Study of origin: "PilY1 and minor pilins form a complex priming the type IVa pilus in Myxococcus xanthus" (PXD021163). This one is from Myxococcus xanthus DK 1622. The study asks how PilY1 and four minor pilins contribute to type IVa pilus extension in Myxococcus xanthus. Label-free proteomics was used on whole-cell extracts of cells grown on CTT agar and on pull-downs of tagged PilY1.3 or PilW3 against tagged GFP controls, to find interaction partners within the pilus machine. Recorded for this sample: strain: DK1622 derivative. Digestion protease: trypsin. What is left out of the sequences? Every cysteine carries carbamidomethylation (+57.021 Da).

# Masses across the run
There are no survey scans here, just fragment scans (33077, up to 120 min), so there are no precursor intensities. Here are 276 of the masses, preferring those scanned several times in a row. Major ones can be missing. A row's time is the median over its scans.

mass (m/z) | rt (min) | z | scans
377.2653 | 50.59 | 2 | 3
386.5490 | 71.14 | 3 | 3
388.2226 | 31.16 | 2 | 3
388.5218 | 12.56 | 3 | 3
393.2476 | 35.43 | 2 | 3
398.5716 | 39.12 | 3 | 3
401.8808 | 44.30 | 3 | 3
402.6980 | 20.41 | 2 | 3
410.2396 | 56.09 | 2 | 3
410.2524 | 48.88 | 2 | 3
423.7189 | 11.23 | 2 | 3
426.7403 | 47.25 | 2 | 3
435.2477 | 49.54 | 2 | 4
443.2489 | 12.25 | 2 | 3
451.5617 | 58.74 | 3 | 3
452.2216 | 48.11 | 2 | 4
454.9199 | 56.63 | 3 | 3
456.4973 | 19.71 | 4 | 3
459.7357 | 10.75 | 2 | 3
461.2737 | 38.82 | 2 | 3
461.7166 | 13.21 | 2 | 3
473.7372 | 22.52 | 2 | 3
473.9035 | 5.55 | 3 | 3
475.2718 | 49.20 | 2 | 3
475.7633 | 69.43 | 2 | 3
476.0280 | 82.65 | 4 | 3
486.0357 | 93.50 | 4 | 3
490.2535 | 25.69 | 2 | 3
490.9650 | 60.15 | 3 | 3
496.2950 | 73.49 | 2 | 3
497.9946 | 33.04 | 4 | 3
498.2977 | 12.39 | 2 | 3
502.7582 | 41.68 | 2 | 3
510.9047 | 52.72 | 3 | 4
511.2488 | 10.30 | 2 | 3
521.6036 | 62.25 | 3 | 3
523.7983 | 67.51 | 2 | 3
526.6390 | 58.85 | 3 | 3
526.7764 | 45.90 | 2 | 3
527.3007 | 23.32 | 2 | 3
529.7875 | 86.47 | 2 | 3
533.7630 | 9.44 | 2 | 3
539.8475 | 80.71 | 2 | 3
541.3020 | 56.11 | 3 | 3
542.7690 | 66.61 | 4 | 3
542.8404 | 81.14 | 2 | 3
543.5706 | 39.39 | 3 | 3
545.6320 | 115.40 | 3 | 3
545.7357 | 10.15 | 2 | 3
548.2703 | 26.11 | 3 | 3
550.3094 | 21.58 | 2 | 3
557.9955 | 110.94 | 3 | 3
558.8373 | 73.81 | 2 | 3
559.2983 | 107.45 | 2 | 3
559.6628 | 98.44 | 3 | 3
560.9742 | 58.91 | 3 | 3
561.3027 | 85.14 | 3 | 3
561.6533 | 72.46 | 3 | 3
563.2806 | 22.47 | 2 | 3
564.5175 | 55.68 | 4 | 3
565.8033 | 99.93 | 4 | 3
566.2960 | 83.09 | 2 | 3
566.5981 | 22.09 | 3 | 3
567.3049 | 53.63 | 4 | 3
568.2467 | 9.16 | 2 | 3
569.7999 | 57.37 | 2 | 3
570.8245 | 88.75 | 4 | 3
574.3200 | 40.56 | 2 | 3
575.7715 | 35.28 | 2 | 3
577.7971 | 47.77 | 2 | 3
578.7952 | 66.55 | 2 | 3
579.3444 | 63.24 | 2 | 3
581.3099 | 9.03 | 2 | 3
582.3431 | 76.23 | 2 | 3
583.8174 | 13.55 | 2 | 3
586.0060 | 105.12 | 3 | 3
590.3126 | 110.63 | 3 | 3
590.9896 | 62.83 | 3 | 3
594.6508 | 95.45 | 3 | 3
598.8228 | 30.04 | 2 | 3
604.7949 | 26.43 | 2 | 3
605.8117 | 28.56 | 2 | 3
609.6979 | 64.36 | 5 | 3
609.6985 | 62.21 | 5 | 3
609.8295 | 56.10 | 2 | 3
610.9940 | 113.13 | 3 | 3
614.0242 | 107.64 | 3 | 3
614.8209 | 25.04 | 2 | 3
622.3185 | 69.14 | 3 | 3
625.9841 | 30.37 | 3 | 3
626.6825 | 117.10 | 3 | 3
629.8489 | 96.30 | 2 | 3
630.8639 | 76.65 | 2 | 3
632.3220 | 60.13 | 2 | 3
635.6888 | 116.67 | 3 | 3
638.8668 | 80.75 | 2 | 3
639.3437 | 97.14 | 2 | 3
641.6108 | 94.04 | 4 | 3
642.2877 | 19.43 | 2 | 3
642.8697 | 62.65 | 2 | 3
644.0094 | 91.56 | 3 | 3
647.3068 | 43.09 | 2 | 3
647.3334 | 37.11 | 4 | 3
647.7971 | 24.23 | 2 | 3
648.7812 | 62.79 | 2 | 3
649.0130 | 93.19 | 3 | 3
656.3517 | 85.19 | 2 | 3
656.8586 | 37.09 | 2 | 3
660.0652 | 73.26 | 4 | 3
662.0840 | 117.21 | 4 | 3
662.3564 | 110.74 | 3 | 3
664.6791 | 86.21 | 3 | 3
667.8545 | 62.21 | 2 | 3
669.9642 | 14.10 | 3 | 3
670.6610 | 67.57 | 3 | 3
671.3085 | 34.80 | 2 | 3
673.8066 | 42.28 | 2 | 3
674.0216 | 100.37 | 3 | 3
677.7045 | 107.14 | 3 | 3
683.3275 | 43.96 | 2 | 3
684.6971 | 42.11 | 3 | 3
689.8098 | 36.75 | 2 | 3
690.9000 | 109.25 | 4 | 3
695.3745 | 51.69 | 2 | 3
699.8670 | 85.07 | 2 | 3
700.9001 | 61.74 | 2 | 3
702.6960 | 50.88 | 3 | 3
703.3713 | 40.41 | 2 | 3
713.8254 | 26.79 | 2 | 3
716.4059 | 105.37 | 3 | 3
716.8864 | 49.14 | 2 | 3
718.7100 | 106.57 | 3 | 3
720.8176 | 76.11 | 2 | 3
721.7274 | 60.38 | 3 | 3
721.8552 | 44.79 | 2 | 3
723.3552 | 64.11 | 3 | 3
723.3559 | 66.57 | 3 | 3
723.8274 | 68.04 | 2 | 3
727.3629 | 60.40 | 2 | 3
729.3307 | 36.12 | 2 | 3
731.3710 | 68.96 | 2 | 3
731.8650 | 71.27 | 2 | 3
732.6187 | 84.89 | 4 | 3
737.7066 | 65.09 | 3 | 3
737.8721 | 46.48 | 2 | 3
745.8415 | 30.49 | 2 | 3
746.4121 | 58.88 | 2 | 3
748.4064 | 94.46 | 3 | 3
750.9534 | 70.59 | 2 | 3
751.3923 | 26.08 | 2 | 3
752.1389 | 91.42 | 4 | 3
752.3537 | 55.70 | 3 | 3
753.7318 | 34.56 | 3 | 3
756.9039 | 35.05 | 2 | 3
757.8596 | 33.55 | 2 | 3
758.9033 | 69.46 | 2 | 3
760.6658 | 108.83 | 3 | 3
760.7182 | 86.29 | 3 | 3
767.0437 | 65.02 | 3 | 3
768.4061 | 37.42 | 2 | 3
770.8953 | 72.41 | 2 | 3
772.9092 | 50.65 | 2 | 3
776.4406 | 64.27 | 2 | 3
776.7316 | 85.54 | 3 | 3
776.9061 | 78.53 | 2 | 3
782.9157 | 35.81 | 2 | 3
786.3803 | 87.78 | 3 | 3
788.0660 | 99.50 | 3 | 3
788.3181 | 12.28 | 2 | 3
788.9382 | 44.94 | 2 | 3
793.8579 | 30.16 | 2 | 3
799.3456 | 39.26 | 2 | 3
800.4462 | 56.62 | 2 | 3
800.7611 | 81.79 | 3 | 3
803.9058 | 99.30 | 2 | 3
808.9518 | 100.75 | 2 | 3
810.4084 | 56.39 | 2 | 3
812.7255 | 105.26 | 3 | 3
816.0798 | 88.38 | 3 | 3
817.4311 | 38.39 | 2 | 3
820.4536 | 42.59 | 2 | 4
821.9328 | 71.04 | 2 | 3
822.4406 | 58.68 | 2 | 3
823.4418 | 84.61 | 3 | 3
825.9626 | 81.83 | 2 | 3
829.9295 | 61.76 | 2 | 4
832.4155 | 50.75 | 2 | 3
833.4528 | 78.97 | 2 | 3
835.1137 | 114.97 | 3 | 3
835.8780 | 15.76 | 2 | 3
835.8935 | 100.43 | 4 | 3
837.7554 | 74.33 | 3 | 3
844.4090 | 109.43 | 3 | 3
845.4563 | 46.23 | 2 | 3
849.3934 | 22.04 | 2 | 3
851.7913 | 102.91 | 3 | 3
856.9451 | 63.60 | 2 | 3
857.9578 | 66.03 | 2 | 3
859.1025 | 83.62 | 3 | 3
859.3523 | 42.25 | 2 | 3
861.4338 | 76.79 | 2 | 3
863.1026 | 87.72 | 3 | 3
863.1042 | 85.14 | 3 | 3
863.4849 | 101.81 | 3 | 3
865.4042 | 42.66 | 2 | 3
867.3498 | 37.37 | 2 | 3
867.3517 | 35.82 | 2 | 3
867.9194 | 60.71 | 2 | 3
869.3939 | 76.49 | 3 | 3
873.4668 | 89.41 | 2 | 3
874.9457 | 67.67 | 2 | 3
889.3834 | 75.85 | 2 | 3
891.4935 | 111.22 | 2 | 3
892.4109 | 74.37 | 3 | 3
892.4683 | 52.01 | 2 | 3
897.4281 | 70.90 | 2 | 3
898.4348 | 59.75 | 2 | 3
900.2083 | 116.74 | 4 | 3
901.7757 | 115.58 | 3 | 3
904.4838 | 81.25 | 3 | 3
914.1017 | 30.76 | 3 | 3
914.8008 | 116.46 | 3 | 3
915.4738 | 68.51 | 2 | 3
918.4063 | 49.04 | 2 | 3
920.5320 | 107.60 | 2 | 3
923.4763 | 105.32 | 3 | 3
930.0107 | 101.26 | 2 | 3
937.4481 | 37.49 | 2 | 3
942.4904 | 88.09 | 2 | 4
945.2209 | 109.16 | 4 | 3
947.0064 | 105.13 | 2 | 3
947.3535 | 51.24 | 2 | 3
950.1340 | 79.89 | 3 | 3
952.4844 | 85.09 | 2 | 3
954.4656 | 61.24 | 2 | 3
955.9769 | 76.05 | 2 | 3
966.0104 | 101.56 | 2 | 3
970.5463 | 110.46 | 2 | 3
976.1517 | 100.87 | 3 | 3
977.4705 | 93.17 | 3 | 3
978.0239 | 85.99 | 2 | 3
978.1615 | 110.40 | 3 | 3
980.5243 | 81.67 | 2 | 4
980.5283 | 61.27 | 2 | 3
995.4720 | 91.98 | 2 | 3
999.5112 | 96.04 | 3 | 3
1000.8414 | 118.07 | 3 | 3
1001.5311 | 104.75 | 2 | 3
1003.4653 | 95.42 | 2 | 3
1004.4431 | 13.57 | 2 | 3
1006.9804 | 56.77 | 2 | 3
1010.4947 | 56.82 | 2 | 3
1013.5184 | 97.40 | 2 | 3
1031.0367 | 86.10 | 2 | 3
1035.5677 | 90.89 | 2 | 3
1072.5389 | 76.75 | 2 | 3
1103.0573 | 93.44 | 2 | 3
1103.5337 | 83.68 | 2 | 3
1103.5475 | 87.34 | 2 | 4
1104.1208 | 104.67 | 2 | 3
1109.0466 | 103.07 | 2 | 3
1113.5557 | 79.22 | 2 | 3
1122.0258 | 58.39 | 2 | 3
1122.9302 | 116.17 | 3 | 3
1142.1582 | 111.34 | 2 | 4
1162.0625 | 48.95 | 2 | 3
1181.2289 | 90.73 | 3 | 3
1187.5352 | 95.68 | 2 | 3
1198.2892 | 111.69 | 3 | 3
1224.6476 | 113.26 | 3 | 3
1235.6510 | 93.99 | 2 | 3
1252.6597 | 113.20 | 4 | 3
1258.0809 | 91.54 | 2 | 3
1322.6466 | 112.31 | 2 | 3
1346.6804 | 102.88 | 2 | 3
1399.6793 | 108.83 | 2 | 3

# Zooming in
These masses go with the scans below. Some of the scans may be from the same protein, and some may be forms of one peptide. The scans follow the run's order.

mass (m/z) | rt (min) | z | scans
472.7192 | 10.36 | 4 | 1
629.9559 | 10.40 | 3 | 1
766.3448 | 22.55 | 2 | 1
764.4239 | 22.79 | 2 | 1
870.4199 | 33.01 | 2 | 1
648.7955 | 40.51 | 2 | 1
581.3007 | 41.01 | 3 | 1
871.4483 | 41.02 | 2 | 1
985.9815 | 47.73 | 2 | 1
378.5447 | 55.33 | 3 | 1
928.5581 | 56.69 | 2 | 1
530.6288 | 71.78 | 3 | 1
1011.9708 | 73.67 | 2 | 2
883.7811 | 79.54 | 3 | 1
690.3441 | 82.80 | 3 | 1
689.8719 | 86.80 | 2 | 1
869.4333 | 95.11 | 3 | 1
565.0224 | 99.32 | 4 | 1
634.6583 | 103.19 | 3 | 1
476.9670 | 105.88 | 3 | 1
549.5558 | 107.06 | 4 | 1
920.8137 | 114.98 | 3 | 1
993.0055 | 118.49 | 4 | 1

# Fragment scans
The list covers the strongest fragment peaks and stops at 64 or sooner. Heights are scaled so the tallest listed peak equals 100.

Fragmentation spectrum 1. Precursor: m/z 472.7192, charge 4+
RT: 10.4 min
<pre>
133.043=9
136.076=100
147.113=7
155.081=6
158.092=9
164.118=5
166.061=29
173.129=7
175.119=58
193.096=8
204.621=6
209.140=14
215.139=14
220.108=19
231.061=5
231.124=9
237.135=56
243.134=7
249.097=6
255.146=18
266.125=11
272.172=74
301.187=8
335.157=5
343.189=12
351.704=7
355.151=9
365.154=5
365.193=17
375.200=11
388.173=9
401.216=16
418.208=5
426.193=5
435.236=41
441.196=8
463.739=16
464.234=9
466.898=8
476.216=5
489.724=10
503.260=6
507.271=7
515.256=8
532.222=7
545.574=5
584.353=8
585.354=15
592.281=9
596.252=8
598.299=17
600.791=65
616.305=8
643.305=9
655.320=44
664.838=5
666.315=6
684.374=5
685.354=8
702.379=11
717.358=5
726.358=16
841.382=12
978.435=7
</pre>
Interpreted peaks: 175.119 [y1 +R], 272.172 [y2 +P], 435.236 [y3 +Y], 598.299 [y4 +Y], 655.320 [y5 +G], 726.358 [y6 +A], 841.382 [y7 +D], 978.435 [y8 +H], 489.724 [y8^2], 237.135 [b2 +VH], 365.193 [b3 +Q], 507.271 [b5 +AA], 388.173 [b10^3], 158.092 [y1-NH3], 255.146 [y2-NH3], 418.208 [y3-NH3], 209.140 [a2], 266.125 [HQ internal], 133.043 [C(cam) immonium], 136.076 [Y immonium]
Sequence: VHQAACDKHDAGYYPR 0.99
From: coproporphyrinogen oxidase (hemF, Q1CXJ4)

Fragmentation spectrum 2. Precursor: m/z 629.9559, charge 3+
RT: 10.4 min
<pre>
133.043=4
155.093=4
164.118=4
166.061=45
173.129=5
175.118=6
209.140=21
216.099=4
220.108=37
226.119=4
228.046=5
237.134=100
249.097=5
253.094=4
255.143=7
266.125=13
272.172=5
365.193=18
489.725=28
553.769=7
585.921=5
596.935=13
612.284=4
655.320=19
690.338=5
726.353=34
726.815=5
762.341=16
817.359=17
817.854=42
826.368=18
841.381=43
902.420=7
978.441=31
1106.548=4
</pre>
Same neutral mass as scan 1, in a different charge state and at about the same time. The peaks in common include that scan's b3, y1, y2, y5, y6, y7, y8 and y8^2.
Interpreted peaks: 175.118 [y1 +R], 272.172 [y2 +P], 655.320 [y5 +GYY], 726.353 [y6 +A], 841.381 [y7 +D], 978.441 [y8 +H], 489.725 [y8^2], 1106.548 [y9 +K], 553.769 [y9^2], 726.815 [y12^2 +ACD], 762.341 [y13^2 +A], 826.368 [y14^2 +Q], 596.935 [y15^3 +H], 237.134 [b2 +VH], 365.193 [b3 +Q], 255.143 [y2-NH3], 817.359 [y14-H2O^2], 817.854 [y14-NH3^2], 209.140 [a2], 253.094 [HD internal], 266.125 [HQ internal], 133.043 [C(cam) immonium]
Sequence: VHQAACDKHDAGYYPR 0.99
From: coproporphyrinogen oxidase (hemF, Q1CXJ4)

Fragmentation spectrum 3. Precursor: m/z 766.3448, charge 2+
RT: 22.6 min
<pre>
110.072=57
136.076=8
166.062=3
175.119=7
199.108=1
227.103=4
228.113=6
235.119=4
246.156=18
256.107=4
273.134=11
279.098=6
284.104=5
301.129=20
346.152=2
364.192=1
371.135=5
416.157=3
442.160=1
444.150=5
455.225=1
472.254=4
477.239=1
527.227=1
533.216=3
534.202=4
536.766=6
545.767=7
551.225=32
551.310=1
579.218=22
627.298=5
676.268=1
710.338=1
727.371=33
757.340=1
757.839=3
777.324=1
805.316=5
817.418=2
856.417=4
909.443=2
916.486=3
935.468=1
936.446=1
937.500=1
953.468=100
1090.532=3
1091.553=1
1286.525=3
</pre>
Interpreted peaks: 175.119 [y1 +R], 246.156 [y2 +A], 472.254 [y4 +PE], 727.371 [y7 +PGT], 364.192 [y7^2], 856.417 [y8 +E], 953.468 [y9 +P], 477.239 [y9^2], 1090.532 [y10 +H], 545.767 [y10^2], 627.298 [y11^2 +Y], 279.098 [b2 +YD], 442.160 [b3 +Y], 579.218 [b4 +H], 676.268 [b5 +P], 805.316 [b6 +E], 1286.525 [b11], 455.225 [y4-NH3], 710.338 [y7-NH3], 935.468 [y9-H2O], 936.446 [y9-NH3], 536.766 [y10-H2O^2], 551.225 [a4], 777.324 [a6], 757.340 [parent-H2O^2], 757.839 [parent-NH3^2], 199.108 [TP internal], 227.103 [PE internal], 235.119 [HP internal], 273.134 [YH-CO internal], 301.129 [YH internal], 416.157 [DYH internal], 527.227 [YHPE internal], 110.072 [H immonium], 136.076 [Y immonium]
Sequence: YDYHPEPGTPEAR 0.99
From: coproporphyrinogen oxidase (hemF, Q1CXJ4)

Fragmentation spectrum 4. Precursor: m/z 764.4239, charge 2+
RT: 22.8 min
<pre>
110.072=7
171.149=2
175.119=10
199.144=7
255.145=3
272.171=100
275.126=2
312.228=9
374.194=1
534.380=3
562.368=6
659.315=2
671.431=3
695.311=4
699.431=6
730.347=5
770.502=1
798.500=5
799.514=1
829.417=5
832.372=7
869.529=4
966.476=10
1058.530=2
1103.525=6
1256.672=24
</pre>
Interpreted peaks: 175.119 [y1 +R], 272.171 [y2 +P], 659.315 [y6], 730.347 [y7 +A], 829.417 [y8 +V], 966.476 [y9 +H], 1103.525 [y10 +H], 199.144 [b2 +VV], 312.228 [b3 +L], 562.368 [b5 +LH], 699.431 [b6 +H], 798.500 [b7 +V], 869.529 [b8 +A], 1256.672 [b12], 255.145 [y2-NH3], 171.149 [a2], 534.380 [a5], 671.431 [a6], 770.502 [a7], 275.126 [HH internal], 374.194 [HHV internal], 110.072 [H immonium]
Sequence: VVLLHHVAGSQDPR 0.99
From: Conserved domain protein (MXAN_3291, Q1D783)

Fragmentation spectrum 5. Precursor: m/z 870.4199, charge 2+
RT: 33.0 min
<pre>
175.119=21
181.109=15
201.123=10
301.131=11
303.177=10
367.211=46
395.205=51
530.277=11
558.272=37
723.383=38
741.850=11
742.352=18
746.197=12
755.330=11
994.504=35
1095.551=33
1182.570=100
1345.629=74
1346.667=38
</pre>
Interpreted peaks: 175.119 [y1 +R], 303.177 [y3 +AG], 723.383 [y7], 994.504 [y10 +GVD], 1095.551 [y11 +T], 1182.570 [y12 +S], 1345.629 [y13 +Y], 741.850 [y14^2 +H], 395.205 [b4], 558.272 [b5 +Y], 367.211 [a4], 530.277 [a5], 301.131 [HY internal], 742.352 [y14^2 iso1]
Sequence: VSAHYSTGVDASYVAGR 0.99
From: Polyketide synthase type I (MXAN_4300, Q1D4E8)

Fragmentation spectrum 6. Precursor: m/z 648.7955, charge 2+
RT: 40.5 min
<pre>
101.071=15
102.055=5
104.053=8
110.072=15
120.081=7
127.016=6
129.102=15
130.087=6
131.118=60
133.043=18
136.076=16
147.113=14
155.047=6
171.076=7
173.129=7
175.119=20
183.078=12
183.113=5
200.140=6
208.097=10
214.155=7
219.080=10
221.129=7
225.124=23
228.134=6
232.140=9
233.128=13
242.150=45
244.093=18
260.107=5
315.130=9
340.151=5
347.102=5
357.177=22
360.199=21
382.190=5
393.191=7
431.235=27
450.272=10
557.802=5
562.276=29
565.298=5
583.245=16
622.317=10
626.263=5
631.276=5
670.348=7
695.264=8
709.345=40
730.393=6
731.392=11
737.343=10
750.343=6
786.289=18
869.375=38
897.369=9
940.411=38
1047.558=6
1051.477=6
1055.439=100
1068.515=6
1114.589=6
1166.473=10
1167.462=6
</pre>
Interpreted peaks: 175.119 [y1 +R], 232.140 [y2 +G], 360.199 [y4 +GA], 431.235 [y5 +A], 562.276 [y6 +M], 709.345 [y7 +F], 869.375 [y8 +C], 940.411 [y9 +A], 1055.439 [y10 +D], 242.150 [b2 +LQ], 357.177 [b3 +D], 1166.473 [y11-NH3], 583.245 [y11-H2O^2], 225.124 [b2-NH3], 340.151 [b3-NH3], 214.155 [a2], 244.093 [QD internal], 260.107 [MAG internal], 315.130 [QDA internal], 347.102 [DAC internal], 101.071 [Q immonium], 104.053 [M immonium], 120.081 [F immonium], 133.043 [C(cam) immonium]
Sequence: LQDACFMAGAGR 0.99
From: Polyketide synthase type I (MXAN_4300, Q1D4E8)

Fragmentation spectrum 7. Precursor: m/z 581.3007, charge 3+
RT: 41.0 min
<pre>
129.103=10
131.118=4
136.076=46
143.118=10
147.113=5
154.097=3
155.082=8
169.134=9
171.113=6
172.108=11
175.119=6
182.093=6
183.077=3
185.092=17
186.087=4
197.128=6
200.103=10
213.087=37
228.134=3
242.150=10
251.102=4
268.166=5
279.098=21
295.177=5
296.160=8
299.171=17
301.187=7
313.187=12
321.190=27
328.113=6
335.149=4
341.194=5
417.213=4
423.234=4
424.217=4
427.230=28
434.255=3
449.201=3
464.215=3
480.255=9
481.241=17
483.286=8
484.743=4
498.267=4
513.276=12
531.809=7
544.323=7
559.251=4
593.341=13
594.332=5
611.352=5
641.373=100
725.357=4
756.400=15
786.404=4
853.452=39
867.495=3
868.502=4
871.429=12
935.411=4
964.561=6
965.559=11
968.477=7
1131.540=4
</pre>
Interpreted peaks: 147.113 [y1 +K], 301.187 [y3 +PG], 544.323 [y5 +SR], 641.373 [y6 +P], 321.190 [y6^2], 756.400 [y7 +D], 853.452 [y8 +P], 427.230 [y8^2], 968.477 [y9 +D], 484.743 [y9^2], 1131.540 [y10 +Y], 200.103 [b2 +QA], 313.187 [b3 +L], 498.267 [b5 +QG], 611.352 [b6 +L], 129.103 [y1-H2O], 182.093 [b2-H2O], 183.077 [b2-NH3], 295.177 [b3-H2O], 296.160 [b3-NH3], 423.234 [b4-H2O], 424.217 [b4-NH3], 480.255 [b5-H2O], 481.241 [b5-NH3], 593.341 [b6-H2O], 871.429 [b8-H2O], 172.108 [a2], 143.118 [GL-CO internal], 155.082 [PG internal], 171.113 [GL internal], 185.092 [PS internal], 186.087 [QG internal], 213.087 [DP internal], 242.150 [LQ internal], 251.102 [YD-CO internal], 279.098 [YD internal], 299.171 [LQG internal], 328.113 [DPD internal], 341.194 [PSR internal], 449.201 [GLYD internal], 136.076 [Y immonium]
Sequence: QALQGLYDPDPSRPGK 0.99
From: Polyketide synthase type I (MXAN_4300, Q1D4E8)

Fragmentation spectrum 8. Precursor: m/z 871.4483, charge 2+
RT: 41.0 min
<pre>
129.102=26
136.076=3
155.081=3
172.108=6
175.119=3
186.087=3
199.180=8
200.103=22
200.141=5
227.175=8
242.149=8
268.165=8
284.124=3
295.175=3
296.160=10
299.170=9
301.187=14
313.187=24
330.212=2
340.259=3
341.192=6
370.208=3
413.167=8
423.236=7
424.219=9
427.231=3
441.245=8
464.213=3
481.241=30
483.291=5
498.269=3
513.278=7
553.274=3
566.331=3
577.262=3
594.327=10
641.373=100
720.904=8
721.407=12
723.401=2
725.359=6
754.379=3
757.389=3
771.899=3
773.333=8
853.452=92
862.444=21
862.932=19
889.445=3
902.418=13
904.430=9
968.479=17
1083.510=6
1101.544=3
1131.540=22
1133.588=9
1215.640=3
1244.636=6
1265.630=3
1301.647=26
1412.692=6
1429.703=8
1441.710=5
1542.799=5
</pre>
Same neutral mass as scan 7, at another charge and at about the same time. The peaks in common include that scan's b3, b5, y3, y6, y8, y8^2, y9 and y10.
Interpreted peaks: 301.187 [y3 +PGK], 641.373 [y6 +PSR], 853.452 [y8 +PD], 427.231 [y8^2], 968.479 [y9 +D], 1131.540 [y10 +Y], 1244.636 [y11 +L], 1301.647 [y12 +G], 1429.703 [y13 +Q], 1542.799 [y14 +L], 771.899 [y14^2], 200.103 [b2 +QA], 313.187 [b3 +L], 441.245 [b4 +Q], 498.269 [b5 +G], 889.445 [b8 +LYD], 1441.710 [b13], 129.102 [y1-H2O], 1412.692 [y13-NH3], 295.175 [b3-H2O], 296.160 [b3-NH3], 423.236 [b4-H2O], 424.219 [b4-NH3], 481.241 [b5-NH3], 594.327 [b6-NH3], 757.389 [b7-NH3], 1083.510 [b10-H2O], 172.108 [a2], 862.444 [parent-H2O^2], 862.932 [parent-NH3^2], 155.081 [PG internal], 186.087 [QG internal], 242.149 [LQ internal], 299.170 [LQG internal], 341.192 [PSR internal], 370.208 [ALQG internal], 553.274 [PDPSR internal], 136.076 [Y immonium]
Sequence: QALQGLYDPDPSRPGK 0.99
From: Polyketide synthase type I (MXAN_4300, Q1D4E8)

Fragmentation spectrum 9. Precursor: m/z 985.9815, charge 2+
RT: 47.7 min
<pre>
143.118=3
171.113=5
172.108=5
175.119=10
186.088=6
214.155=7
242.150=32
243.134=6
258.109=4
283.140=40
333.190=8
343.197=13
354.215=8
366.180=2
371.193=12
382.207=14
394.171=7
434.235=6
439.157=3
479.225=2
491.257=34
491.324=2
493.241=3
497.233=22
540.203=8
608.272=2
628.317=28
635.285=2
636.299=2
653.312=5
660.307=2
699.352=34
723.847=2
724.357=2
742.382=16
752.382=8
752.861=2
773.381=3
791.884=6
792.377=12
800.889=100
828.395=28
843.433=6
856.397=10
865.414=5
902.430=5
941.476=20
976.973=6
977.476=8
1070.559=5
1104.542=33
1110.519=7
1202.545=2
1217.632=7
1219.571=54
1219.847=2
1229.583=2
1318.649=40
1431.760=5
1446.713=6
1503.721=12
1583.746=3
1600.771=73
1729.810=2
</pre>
Interpreted peaks: 175.119 [y1 +R], 333.190 [y3 +GT], 434.235 [y4 +T], 491.257 [y5 +G], 628.317 [y6 +H], 699.352 [y7 +A], 828.395 [y8 +E], 941.476 [y9 +L], 1104.542 [y10 +Y], 1219.571 [y11 +D], 1318.649 [y12 +V], 1446.713 [y13 +Q], 723.847 [y13^2], 1503.721 [y14 +G], 1600.771 [y15 +P], 800.889 [y15^2], 1729.810 [y16 +E], 865.414 [y16^2], 242.150 [b3 +AGI], 371.193 [b4 +E], 1202.545 [y11-NH3], 1583.746 [y15-NH3], 791.884 [y15-H2O^2], 792.377 [y15-NH3^2], 856.397 [y16-H2O^2], 636.299 [b7-NH3], 214.155 [a3], 343.197 [a4], 976.973 [parent-H2O^2], 977.476 [parent-NH3^2], 143.118 [GI-CO internal], 171.113 [GI internal], 186.088 [GQ internal], 243.134 [IE internal], 283.140 [PGQ internal], 382.207 [PGQV internal], 497.233 [PGQVD internal]
Sequence: AGIEPGQVDYLEAHGTGTR 0.99
From: Polyketide synthase type I (MXAN_4300, Q1D4E8)

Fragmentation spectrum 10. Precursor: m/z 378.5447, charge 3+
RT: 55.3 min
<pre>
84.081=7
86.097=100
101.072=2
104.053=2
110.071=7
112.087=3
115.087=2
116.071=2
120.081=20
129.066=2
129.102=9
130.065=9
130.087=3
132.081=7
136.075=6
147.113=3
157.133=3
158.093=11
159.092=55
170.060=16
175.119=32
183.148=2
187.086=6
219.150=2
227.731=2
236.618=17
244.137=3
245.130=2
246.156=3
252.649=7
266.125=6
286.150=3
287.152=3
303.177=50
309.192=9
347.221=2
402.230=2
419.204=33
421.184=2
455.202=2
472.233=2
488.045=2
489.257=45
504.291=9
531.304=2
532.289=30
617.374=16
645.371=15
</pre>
Interpreted peaks: 175.119 [y1 +R], 246.156 [y2 +A], 303.177 [y3 +G], 489.257 [y4 +W], 245.130 [y4^2], 419.204 [b3 +FRD], 532.289 [b4 +L], 645.371 [b5 +L], 158.093 [y1-NH3], 286.150 [y3-NH3], 472.233 [y4-NH3], 236.618 [y4-NH3^2], 287.152 [b2-NH3], 504.291 [a4], 617.374 [a5], 101.072 [GA-CO internal], 129.066 [GA internal], 86.097 [L/I immonium], 112.087 [R-NH3 immonium], 120.081 [F immonium], 159.092 [W immonium]
Sequence: FRDLLWGAR 0.99
From: Polyketide synthase type I (MXAN_4300, Q1D4E8)

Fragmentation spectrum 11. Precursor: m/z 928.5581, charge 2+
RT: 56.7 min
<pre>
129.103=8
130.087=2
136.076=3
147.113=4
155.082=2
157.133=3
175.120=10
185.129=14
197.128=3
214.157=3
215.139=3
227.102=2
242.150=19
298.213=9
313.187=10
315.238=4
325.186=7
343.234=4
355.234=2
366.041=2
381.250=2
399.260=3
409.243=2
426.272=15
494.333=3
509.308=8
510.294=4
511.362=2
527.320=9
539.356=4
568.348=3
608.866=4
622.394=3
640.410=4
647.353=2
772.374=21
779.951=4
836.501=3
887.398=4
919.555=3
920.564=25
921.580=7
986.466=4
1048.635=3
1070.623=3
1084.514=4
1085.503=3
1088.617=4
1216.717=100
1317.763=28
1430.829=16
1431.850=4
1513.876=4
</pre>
Interpreted peaks: 147.113 [y1 +K], 343.234 [y3 +PV], 568.348 [y5 +PQ], 920.564 [y8 +PVR], 1048.635 [y9 +Q], 1216.717 [y11 +PA], 608.866 [y11^2], 1317.763 [y12 +T], 779.951 [y14^2 +QL], 836.501 [y15^2 +L], 185.129 [b2 +LA], 298.213 [b3 +L], 426.272 [b4 +Q], 539.356 [b5 +L], 640.410 [b6 +T], 1513.876 [b14], 129.103 [y1-H2O], 130.087 [y1-NH3], 409.243 [b4-NH3], 622.394 [b6-H2O], 157.133 [a2], 511.362 [a5], 919.555 [parent-H2O^2], 197.128 [PV internal], 214.157 [LQ-CO internal], 215.139 [LT internal], 242.150 [LQ internal], 313.187 [ALQ internal], 325.186 [QPV internal], 355.234 [LQL internal]
Sequence: LALQLTPAQPVRPQPVK 0.99
From: Polyketide synthase type I (MXAN_4300, Q1D4E8)

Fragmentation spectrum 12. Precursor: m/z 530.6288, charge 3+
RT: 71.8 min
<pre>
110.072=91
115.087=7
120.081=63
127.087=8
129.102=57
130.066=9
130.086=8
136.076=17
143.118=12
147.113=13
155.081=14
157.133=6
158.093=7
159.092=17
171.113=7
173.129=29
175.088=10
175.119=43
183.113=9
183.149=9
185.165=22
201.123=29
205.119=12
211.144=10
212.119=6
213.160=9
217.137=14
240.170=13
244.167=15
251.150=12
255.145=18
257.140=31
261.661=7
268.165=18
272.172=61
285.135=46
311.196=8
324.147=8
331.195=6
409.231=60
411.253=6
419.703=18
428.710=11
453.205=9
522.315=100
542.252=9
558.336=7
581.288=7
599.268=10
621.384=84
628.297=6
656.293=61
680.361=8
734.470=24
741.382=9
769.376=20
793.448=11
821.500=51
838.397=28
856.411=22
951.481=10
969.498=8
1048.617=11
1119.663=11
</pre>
Interpreted peaks: 175.119 [y1 +R], 272.172 [y2 +P], 409.231 [y3 +H], 205.119 [y3^2], 522.315 [y4 +L], 261.661 [y4^2], 621.384 [y5 +V], 311.196 [y5^2], 734.470 [y6 +L], 821.500 [y7 +S], 411.253 [y7^2], 1048.617 [y10 +GGI], 1119.663 [y11 +A], 285.135 [b2 +HF], 542.252 [b4 +WA], 599.268 [b5 +G], 656.293 [b6 +G], 769.376 [b7 +I], 856.411 [b8 +S], 428.710 [b8^2], 969.498 [b9 +L], 158.093 [y1-NH3], 255.145 [y2-NH3], 453.205 [b3-H2O], 838.397 [b8-H2O], 419.703 [b8-H2O^2], 951.481 [b9-H2O], 257.140 [a2], 628.297 [a6], 741.382 [a7], 143.118 [GI-CO internal], 171.113 [GI internal], 173.129 [IS-CO internal], 183.113 [IS-H2O internal], 185.165 [LV-CO internal], 201.123 [IS internal], 213.160 [LV internal], 251.150 [LH internal], 110.072 [H immonium], 120.081 [F immonium], 159.092 [W immonium]
Sequence: HFWAGGISLVLHPR 0.99
From: coproporphyrinogen oxidase (hemF, Q1CXJ4)

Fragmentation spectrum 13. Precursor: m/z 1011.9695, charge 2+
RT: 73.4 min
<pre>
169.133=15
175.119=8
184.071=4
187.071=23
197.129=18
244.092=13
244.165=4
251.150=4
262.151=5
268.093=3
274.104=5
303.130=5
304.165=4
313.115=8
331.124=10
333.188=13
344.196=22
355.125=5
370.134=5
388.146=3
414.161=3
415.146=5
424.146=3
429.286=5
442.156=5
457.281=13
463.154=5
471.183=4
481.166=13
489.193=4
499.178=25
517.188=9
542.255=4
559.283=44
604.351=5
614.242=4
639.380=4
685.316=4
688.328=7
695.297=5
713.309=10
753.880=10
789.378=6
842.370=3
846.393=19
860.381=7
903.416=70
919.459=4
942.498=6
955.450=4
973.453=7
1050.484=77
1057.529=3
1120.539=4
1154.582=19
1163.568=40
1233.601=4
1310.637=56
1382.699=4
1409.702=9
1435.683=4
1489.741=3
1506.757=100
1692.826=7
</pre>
Interpreted peaks: 175.119 [y1 +R], 262.151 [y2 +S], 333.188 [y3 +A], 559.283 [y5 +PE], 688.328 [y6 +E], 789.378 [y7 +T], 846.393 [y8 +G], 903.416 [y9 +G], 1050.484 [y10 +F], 1163.568 [y11 +L], 1310.637 [y12 +F], 1409.702 [y13 +V], 1506.757 [y14 +P], 753.880 [y14^2], 1692.826 [y16 +GE], 331.124 [b4], 388.146 [b5 +G], 517.188 [b6 +E], 614.242 [b7 +P], 713.309 [b8 +V], 860.381 [b9 +F], 973.453 [b10 +L], 1120.539 [b11 +F], 542.255 [y5-NH3], 1489.741 [y14-NH3], 184.071 [b3-H2O], 313.115 [b4-H2O], 370.134 [b5-H2O], 499.178 [b6-H2O], 695.297 [b8-H2O], 842.370 [b9-H2O], 955.450 [b10-H2O], 303.130 [a4], 489.193 [a6], 685.316 [a8], 169.133 [PV-CO internal], 187.071 [GE internal], 197.129 [PV internal], 244.092 [GEG internal], 274.104 [SGE internal], 344.196 [PVF internal], 457.281 [PVFL internal], 604.351 [PVFLF internal]
Sequence: GSGEGEPVFLFGGTEPEASR 0.99
From: Polyketide synthase type I (MXAN_4300, Q1D4E8)

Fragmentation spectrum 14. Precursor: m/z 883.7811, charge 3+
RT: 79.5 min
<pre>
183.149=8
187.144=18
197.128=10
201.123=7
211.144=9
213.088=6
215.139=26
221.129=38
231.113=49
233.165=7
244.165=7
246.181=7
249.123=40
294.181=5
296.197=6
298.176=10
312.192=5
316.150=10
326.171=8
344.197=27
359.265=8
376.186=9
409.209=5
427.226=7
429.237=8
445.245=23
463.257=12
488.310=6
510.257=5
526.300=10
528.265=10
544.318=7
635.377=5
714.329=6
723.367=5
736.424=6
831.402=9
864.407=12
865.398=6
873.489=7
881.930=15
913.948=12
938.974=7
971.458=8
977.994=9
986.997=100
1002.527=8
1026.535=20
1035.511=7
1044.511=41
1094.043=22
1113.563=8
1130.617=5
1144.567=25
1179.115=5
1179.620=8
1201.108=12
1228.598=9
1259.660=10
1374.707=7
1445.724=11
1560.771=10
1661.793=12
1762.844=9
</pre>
Interpreted peaks: 246.181 [y2 +VK], 359.265 [y3 +L], 488.310 [y4 +E], 635.377 [y5 +F], 736.424 [y6 +T], 873.489 [y7 +H], 1002.527 [y8 +E], 1130.617 [y9 +K], 1259.660 [y10 +E], 1445.724 [y12 +AD], 723.367 [y12^2], 1661.793 [y14 +TD], 831.402 [y14^2], 1762.844 [y15 +T], 881.930 [y15^2], 986.997 [y17^2 +PL], 1044.511 [y18^2 +D], 1094.043 [y19^2 +V], 1144.567 [y20^2 +T], 1201.108 [y21^2 +L], 249.123 [b2 +FT], 463.257 [b4 +LT], 977.994 [y17-H2O^2], 1035.511 [y18-H2O^2], 231.113 [b2-H2O], 344.197 [b3-H2O], 445.245 [b4-H2O], 544.318 [b5-H2O], 221.129 [a2], 183.149 [PL-CO internal], 187.144 [TL-CO internal], 197.128 [TL-H2O internal], 201.123 [TV internal], 211.144 [PL internal], 213.088 [DP internal], 215.139 [TL internal], 294.181 [PLT-H2O internal], 312.192 [PLT internal], 316.150 [TVD internal], 326.171 [DPL internal], 429.237 [LTVD internal], 528.265 [PLTTD internal]
Sequence: FTLTVDPLTTDADEKEHTFELVK 0.65; alternatively FTITVDPLTTDADEKEHTFELVK 0.30
From: Conserved domain protein (MXAN_3291, Q1D783)

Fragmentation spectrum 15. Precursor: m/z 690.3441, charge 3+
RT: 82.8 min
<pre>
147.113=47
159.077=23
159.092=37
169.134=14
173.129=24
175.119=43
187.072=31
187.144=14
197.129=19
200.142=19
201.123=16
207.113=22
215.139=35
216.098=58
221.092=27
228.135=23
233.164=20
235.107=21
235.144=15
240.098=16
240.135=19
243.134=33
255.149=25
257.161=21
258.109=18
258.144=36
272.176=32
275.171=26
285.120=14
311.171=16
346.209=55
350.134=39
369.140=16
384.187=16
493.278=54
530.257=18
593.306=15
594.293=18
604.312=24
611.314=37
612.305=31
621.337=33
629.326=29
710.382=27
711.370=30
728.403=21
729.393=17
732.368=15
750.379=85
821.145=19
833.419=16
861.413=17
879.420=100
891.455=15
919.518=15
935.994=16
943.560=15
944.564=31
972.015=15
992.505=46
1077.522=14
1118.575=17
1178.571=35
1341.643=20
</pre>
Interpreted peaks: 147.113 [y1 +K], 275.171 [y2 +Q], 346.209 [y3 +A], 493.278 [y4 +F], 621.337 [y5 +Q], 311.171 [y5^2], 750.379 [y6 +E], 879.420 [y7 +E], 992.505 [y8 +L], 1178.571 [y10 +GE], 1341.643 [y11 +Y], 228.135 [b3 +AGV], 530.257 [b6 +NTS], 629.326 [b7 +V], 891.455 [b9 +VY], 1077.522 [b11 +GE], 257.161 [y2-H2O], 258.144 [y2-NH3], 604.312 [y5-NH3], 732.368 [y6-H2O], 861.413 [y7-H2O], 611.314 [b7-H2O], 612.305 [b7-NH3], 710.382 [b8-H2O], 711.370 [b8-NH3], 200.142 [a3], 159.077 [GE-CO internal], 187.072 [GE internal], 215.139 [EL-CO internal], 216.098 [NT internal], 221.092 [YG internal], 240.098 [EQ-H2O internal], 243.134 [EL internal], 258.109 [EQ internal], 350.134 [YGE internal]
Sequence: AGVNTSVVYGELEEQFAQK 0.99
From: coproporphyrinogen oxidase (hemF, Q1CXJ4)

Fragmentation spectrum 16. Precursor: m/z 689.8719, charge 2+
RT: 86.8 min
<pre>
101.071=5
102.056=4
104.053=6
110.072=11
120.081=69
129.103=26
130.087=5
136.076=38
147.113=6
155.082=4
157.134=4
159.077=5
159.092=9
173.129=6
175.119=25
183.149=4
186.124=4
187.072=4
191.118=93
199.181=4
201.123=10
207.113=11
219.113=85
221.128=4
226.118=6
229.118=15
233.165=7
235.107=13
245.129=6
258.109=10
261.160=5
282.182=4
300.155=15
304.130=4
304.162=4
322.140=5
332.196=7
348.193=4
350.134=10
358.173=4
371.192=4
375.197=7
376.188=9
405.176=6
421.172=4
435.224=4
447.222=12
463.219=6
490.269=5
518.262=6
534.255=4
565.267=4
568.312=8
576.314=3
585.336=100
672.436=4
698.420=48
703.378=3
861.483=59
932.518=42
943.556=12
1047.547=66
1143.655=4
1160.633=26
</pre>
Interpreted peaks: 175.119 [y1 +R], 304.162 [y2 +E], 375.197 [y3 +A], 585.336 [y5 +PI], 698.420 [y6 +L], 861.483 [y7 +Y], 932.518 [y8 +A], 1047.547 [y9 +D], 1160.633 [y10 +L], 219.113 [b2 +AF], 332.196 [b3 +L], 447.222 [b4 +D], 518.262 [b5 +A], 358.173 [y3-NH3], 568.312 [y5-NH3], 191.118 [a2], 490.269 [a5], 159.077 [DA-CO internal], 187.072 [DA internal], 201.123 [LD-CO internal], 207.113 [AY-CO internal], 229.118 [LD internal], 233.165 [FL-CO internal], 235.107 [AY internal], 261.160 [FL internal], 282.182 [PIA internal], 300.155 [LDA internal], 348.193 [AYL internal], 350.134 [DAY internal], 376.188 [FLD internal], 463.219 [LDAY internal], 102.056 [E immonium], 120.081 [F immonium], 136.076 [Y immonium]
Sequence: AFLDAYLPIAER 0.99
From: coproporphyrinogen oxidase (hemF, Q1CXJ4)

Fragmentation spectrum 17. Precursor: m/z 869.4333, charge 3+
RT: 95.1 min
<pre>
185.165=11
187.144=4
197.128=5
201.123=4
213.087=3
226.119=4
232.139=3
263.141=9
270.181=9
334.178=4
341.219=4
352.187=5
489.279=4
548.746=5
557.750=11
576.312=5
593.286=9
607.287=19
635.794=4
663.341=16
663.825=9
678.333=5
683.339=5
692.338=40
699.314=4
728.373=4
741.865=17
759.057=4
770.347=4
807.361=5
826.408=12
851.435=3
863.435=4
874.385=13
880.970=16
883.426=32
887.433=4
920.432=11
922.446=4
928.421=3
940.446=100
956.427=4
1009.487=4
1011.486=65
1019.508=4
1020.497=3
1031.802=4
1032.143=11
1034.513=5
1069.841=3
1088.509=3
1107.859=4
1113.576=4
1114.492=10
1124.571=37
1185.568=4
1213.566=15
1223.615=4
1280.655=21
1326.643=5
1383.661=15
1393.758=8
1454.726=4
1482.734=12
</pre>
Interpreted peaks: 489.279 [y5], 576.312 [y6 +S], 663.341 [y7 +S], 826.408 [y8 +Y], 883.426 [y9 +G], 940.446 [y10 +G], 1011.486 [y11 +A], 1124.571 [y12 +I], 1280.655 [y14 +GV], 1393.758 [y15 +L], 699.314 [b7], 770.347 [b8 +A], 956.427 [b9 +W], 1114.492 [b11 +TG], 557.750 [b11^2], 1213.566 [b12 +V], 607.287 [b12^2], 1326.643 [b13 +L], 663.825 [b13^2], 1383.661 [b14 +G], 692.338 [b14^2], 1482.734 [b15 +V], 741.865 [b15^2], 922.446 [y10-H2O], 548.746 [b11-H2O^2], 683.339 [b14-H2O^2], 1185.568 [a12], 863.435 [parent-H2O^3], 201.123 [SI internal], 270.181 [GVL internal], 341.219 [GVIA internal]
Sequence: ASRPGDDAWTGVLGVIAGGYSSGGSIR 0.99
From: Polyketide synthase type I (MXAN_4300, Q1D4E8)

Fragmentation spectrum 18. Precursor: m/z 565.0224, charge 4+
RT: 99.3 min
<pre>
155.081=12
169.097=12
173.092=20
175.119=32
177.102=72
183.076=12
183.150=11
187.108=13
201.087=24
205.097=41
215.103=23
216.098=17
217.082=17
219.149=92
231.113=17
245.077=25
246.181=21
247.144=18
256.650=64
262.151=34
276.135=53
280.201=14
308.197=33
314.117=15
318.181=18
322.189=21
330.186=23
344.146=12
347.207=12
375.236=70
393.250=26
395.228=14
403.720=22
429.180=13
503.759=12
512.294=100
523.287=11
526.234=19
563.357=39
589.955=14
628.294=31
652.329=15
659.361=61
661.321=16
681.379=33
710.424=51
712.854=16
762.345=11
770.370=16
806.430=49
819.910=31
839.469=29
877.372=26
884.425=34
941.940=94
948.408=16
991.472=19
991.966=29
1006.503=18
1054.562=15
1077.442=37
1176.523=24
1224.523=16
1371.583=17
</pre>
Interpreted peaks: 175.119 [y1 +R], 262.151 [y2 +S], 375.236 [y3 +I], 512.294 [y4 +H], 256.650 [y4^2], 659.361 [y5 +F], 330.186 [y5^2], 806.430 [y6 +F], 403.720 [y6^2], 1006.503 [y8 +AE], 503.759 [y8^2], 712.854 [y11^2 +RFD], 770.370 [y12^2 +D], 819.910 [y13^2 +V], 884.425 [y14^2 +E], 589.955 [y14^3], 991.472 [y16^2 +VD], 661.321 [y16^3], 276.135 [b3 +AGF], 628.294 [b16^3], 177.102 [GF-CO internal], 187.108 [VD-CO internal], 205.097 [GF internal], 215.103 [VD internal], 217.082 [DE-CO internal], 219.149 [FV-CO internal], 245.077 [DE internal], 247.144 [FV internal], 344.146 [VDE internal], 991.966 [y16^2 iso1]
Sequence: AGFVDEVDRFDAEFFHISR 0.99
From: Polyketide synthase type I (MXAN_4300, Q1D4E8)
Likely also present: EAMPPLSQEFGLFVK/3 at m/z 564.96, with 201.087 [b2], 246.181 [y2], 393.250 [y3], 429.180 [b4], 526.234 [b5], 563.357 [y5], 710.424 [y6], 839.469 [y7], 1054.562 [y9]

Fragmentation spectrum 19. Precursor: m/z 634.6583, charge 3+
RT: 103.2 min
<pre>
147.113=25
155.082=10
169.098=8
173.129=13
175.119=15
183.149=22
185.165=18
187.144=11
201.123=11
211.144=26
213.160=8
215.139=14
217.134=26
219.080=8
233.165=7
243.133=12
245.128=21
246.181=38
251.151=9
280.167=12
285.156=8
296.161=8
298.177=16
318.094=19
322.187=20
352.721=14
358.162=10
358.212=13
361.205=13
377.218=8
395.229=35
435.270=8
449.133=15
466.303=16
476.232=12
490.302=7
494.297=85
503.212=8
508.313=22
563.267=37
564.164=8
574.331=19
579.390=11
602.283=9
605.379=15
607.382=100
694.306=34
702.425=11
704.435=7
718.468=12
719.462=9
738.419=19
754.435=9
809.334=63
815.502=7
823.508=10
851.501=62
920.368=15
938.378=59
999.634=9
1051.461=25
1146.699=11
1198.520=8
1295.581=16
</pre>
Interpreted peaks: 147.113 [y1 +K], 246.181 [y2 +V], 361.205 [y3 +D], 476.232 [y4 +D], 563.267 [y5 +S], 694.306 [y6 +M], 809.334 [y7 +D], 938.378 [y8 +E], 1051.461 [y9 +L], 1198.520 [y10 +F], 1295.581 [y11 +P], 211.144 [b2 +IP], 508.313 [b5 +PTV], 607.382 [b6 +V], 704.435 [b7 +P], 851.501 [b8 +F], 920.368 [y8-H2O], 490.302 [b5-H2O], 183.149 [a2], 579.390 [a6], 823.508 [a8], 173.129 [TV-CO internal], 201.123 [TV internal], 215.139 [LE-CO internal], 217.134 [PF-CO internal], 219.080 [MS internal], 243.133 [LE internal], 245.128 [PF internal], 280.167 [PTV-H2O internal], 296.161 [PPT internal], 298.177 [PTV internal], 318.094 [SDD internal], 358.162 [LED internal], 358.212 [PFL internal], 395.229 [PPTV internal], 449.133 [DMSD internal], 494.297 [PPTVV internal], 602.283 [PFLED internal]
Sequence: IPPTVVPFLEDMSDDVK 0.99
From: Conserved domain protein (MXAN_3291, Q1D783)

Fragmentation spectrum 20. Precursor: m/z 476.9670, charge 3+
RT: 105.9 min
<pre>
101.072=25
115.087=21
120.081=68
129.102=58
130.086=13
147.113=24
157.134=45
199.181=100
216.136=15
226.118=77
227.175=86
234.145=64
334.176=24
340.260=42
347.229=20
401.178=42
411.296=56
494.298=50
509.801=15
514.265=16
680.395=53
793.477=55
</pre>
Interpreted peaks: 147.113 [y1 +K], 234.145 [y2 +S], 347.229 [y3 +L], 494.298 [y4 +F], 680.395 [y6 +SV], 793.477 [y7 +L], 509.801 [y9^2 +PQ], 227.175 [b2 +LI], 340.260 [b3 +L], 411.296 [b4 +A], 129.102 [y1-H2O], 130.086 [y1-NH3], 216.136 [y2-H2O], 199.181 [a2], 226.118 [PQ internal], 334.176 [SVF internal], 101.072 [Q immonium], 120.081 [F immonium]
Sequence: LILAPQLSVFLSK 0.99
From: Polyketide synthase type I (MXAN_4300, Q1D4E8)

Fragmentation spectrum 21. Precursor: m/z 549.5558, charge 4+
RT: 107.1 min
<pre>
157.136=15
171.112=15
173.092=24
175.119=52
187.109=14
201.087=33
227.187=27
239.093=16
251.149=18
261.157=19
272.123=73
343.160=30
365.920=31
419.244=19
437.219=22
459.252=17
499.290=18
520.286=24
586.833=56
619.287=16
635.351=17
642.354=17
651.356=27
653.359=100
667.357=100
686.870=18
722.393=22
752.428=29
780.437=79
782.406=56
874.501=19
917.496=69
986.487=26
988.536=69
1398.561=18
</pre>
Interpreted peaks: 175.119 [y1 +R], 419.244 [y3 +PF], 520.286 [y4 +T], 667.357 [y5 +F], 780.437 [y6 +L], 917.496 [y7 +H], 459.252 [y7^2], 988.536 [y8 +A], 586.833 [y10^2 +AL], 651.356 [y11^2 +E], 686.870 [y12^2 +A], 722.393 [y13^2 +A], 499.290 [b5], 653.359 [b7 +PG], 752.428 [b8 +V], 642.354 [y11-H2O^2], 635.351 [b7-H2O], 171.112 [VA internal], 173.092 [AE-CO internal], 201.087 [AE internal], 251.149 [HL internal], 272.123 [DVG internal], 343.160 [AAEA internal]
Sequence: VKDVGPGVAAEALAHLFTPFR 0.99
From: histidine kinase (MXAN_4432, Q1D420)

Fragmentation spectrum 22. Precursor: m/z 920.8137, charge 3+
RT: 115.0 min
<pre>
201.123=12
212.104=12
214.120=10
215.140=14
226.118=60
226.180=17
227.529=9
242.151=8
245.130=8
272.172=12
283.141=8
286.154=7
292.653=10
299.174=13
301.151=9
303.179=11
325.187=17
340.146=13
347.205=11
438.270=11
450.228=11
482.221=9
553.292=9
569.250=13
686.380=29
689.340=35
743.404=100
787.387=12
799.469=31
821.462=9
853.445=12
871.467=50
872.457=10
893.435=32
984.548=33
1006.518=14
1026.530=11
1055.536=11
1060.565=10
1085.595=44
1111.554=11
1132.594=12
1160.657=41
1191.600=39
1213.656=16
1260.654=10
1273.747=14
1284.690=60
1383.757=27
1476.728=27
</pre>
Interpreted peaks: 347.205 [y3 +TAR], 686.380 [y6 +PLE], 743.404 [y7 +G], 871.467 [y8 +Q], 984.548 [y9 +L], 1085.595 [y10 +T], 1213.656 [y11 +Q], 1284.690 [y12 +A], 1383.757 [y13 +V], 340.146 [b3 +MAH], 482.221 [b5 +AA], 569.250 [b6 +S], 893.435 [b10], 1006.518 [b11 +L], 1191.600 [b13 +GQ], 689.340 [b14^2 +W], 1476.728 [b15 +V], 853.445 [y8-H2O], 215.140 [TL internal], 242.151 [LQ internal], 283.141 [QGP internal], 286.154 [WV internal], 299.174 [LGQ internal], 301.151 [AQT internal], 325.187 [PVGA internal], 438.270 [PVGAL internal]
Sequence: MAHAASPVGALGQWVAQTLQGPLETAR 0.99
From: histidine kinase (MXAN_4432, Q1D420)

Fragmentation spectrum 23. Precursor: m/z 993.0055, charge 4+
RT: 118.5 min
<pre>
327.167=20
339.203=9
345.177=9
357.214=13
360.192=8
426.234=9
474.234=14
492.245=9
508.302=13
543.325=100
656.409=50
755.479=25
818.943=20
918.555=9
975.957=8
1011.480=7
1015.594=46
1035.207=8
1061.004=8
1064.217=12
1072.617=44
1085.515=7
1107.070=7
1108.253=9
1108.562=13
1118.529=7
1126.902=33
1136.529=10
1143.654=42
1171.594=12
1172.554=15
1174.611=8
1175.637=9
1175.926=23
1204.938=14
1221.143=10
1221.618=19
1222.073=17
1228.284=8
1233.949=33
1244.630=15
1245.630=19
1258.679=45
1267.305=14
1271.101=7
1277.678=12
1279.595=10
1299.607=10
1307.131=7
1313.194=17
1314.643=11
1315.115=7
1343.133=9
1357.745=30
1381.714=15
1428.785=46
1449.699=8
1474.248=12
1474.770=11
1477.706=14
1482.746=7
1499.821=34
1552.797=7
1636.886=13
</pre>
Interpreted peaks: 543.325 [y5], 656.409 [y6 +L], 755.479 [y7 +V], 1015.594 [y9 +PY], 508.302 [y9^2], 1072.617 [y10 +G], 1143.654 [y11 +A], 1258.679 [y12 +D], 1357.745 [y13 +V], 1428.785 [y14 +A], 1499.821 [y15 +A], 1636.886 [y16 +H], 818.943 [y16^2], 1107.070 [y22^2], 1171.594 [y23^2 +E], 1277.678 [y25^2 +LV], 1313.194 [y26^2 +A], 1381.714 [y27^2 +H], 1474.248 [y29^2 +NA], 1035.207 [y31^3 +GV], 1064.217 [y32^3 +S], 1126.902 [y34^3 +GM], 1175.926 [y35^3 +F], 1204.938 [y36^3 +S], 1233.949 [y37^3 +S], 357.214 [b4], 1477.706 [b31^2], 339.203 [b4-H2O], 426.234 [b5-H2O], 1118.529 [b12-H2O], 345.177 [AVSS internal], 360.192 [PYV internal]
Sequence: VAVSSFGMSGVNAHALVEAYAEAAHAAVDAGPYVLPLSAR 0.99
From: Polyketide synthase type I (MXAN_4300, Q1D4E8)

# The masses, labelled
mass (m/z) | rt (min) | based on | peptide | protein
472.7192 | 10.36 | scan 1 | VHQAACDKHDAGYYPR | hemF
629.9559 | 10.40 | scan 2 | VHQAACDKHDAGYYPR | hemF
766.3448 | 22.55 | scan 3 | YDYHPEPGTPEAR | hemF
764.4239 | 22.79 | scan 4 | VVLLHHVAGSQDPR | Conserved domain protein (Q1D783)
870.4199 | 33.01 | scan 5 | VSAHYSTGVDASYVAGR | Polyketide synthase type I (Q1D4E8)
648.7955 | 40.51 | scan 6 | LQDACFMAGAGR | Polyketide synthase type I (Q1D4E8)
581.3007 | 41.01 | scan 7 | QALQGLYDPDPSRPGK | Polyketide synthase type I (Q1D4E8)
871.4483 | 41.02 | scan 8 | QALQGLYDPDPSRPGK | Polyketide synthase type I (Q1D4E8)
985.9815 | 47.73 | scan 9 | AGIEPGQVDYLEAHGTGTR | Polyketide synthase type I (Q1D4E8)
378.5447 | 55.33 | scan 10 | FRDLLWGAR | Polyketide synthase type I (Q1D4E8)
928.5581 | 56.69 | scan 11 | LALQLTPAQPVRPQPVK | Polyketide synthase type I (Q1D4E8)
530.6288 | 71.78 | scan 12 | HFWAGGISLVLHPR | hemF
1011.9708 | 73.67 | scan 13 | GSGEGEPVFLFGGTEPEASR | Polyketide synthase type I (Q1D4E8)
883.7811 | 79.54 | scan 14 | FTLTVDPLTTDADEKEHTFELVK (I or L uncertain) | Conserved domain protein (Q1D783)
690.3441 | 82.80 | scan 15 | AGVNTSVVYGELEEQFAQK | hemF
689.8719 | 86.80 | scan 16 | AFLDAYLPIAER | hemF
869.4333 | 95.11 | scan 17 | ASRPGDDAWTGVLGVIAGGYSSGGSIR | Polyketide synthase type I (Q1D4E8)
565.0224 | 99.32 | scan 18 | AGFVDEVDRFDAEFFHISR | Polyketide synthase type I (Q1D4E8)
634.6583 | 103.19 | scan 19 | IPPTVVPFLEDMSDDVK | Conserved domain protein (Q1D783)
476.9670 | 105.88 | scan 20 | LILAPQLSVFLSK | Polyketide synthase type I (Q1D4E8)
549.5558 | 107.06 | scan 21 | VKDVGPGVAAEALAHLFTPFR | histidine kinase (Q1D420)
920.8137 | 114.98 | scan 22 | MAHAASPVGALGQWVAQTLQGPLETAR | histidine kinase (Q1D420)
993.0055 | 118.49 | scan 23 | VAVSSFGMSGVNAHALVEAYAEAAHAAVDAGPYVLPLSAR | Polyketide synthase type I (Q1D4E8)

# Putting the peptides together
- Scans 1, 2, 3, 12, 15 and 16: 5 peptides of coproporphyrinogen oxidase (hemF, Q1CXJ4). These scans cover residues 64-82, 89-102, 146-161, 206-217 and 274-286 of its 301 residues.
- Scans 4, 14 and 19: 3 peptides of Conserved domain protein (MXAN_3291, Q1D783). These scans cover residues 56-78 and 139-169 of its 243 residues.
- Scans 5, 6, 7, 8, 9, 10, 11, 13, 17, 18, 20 and 23: 11 peptides of Polyketide synthase type I (MXAN_4300, Q1D4E8). These scans cover residues 59-67, 78-93, 99-117, 175-191, 238-250, 331-349, 444-483, 508-519, 555-574, 668-684 and 761-787 of its 1422 residues.
- Scans 21 and 22: 2 peptides of histidine kinase (MXAN_4432, Q1D420). These scans cover residues 121-147 and 266-286 of its 331 residues.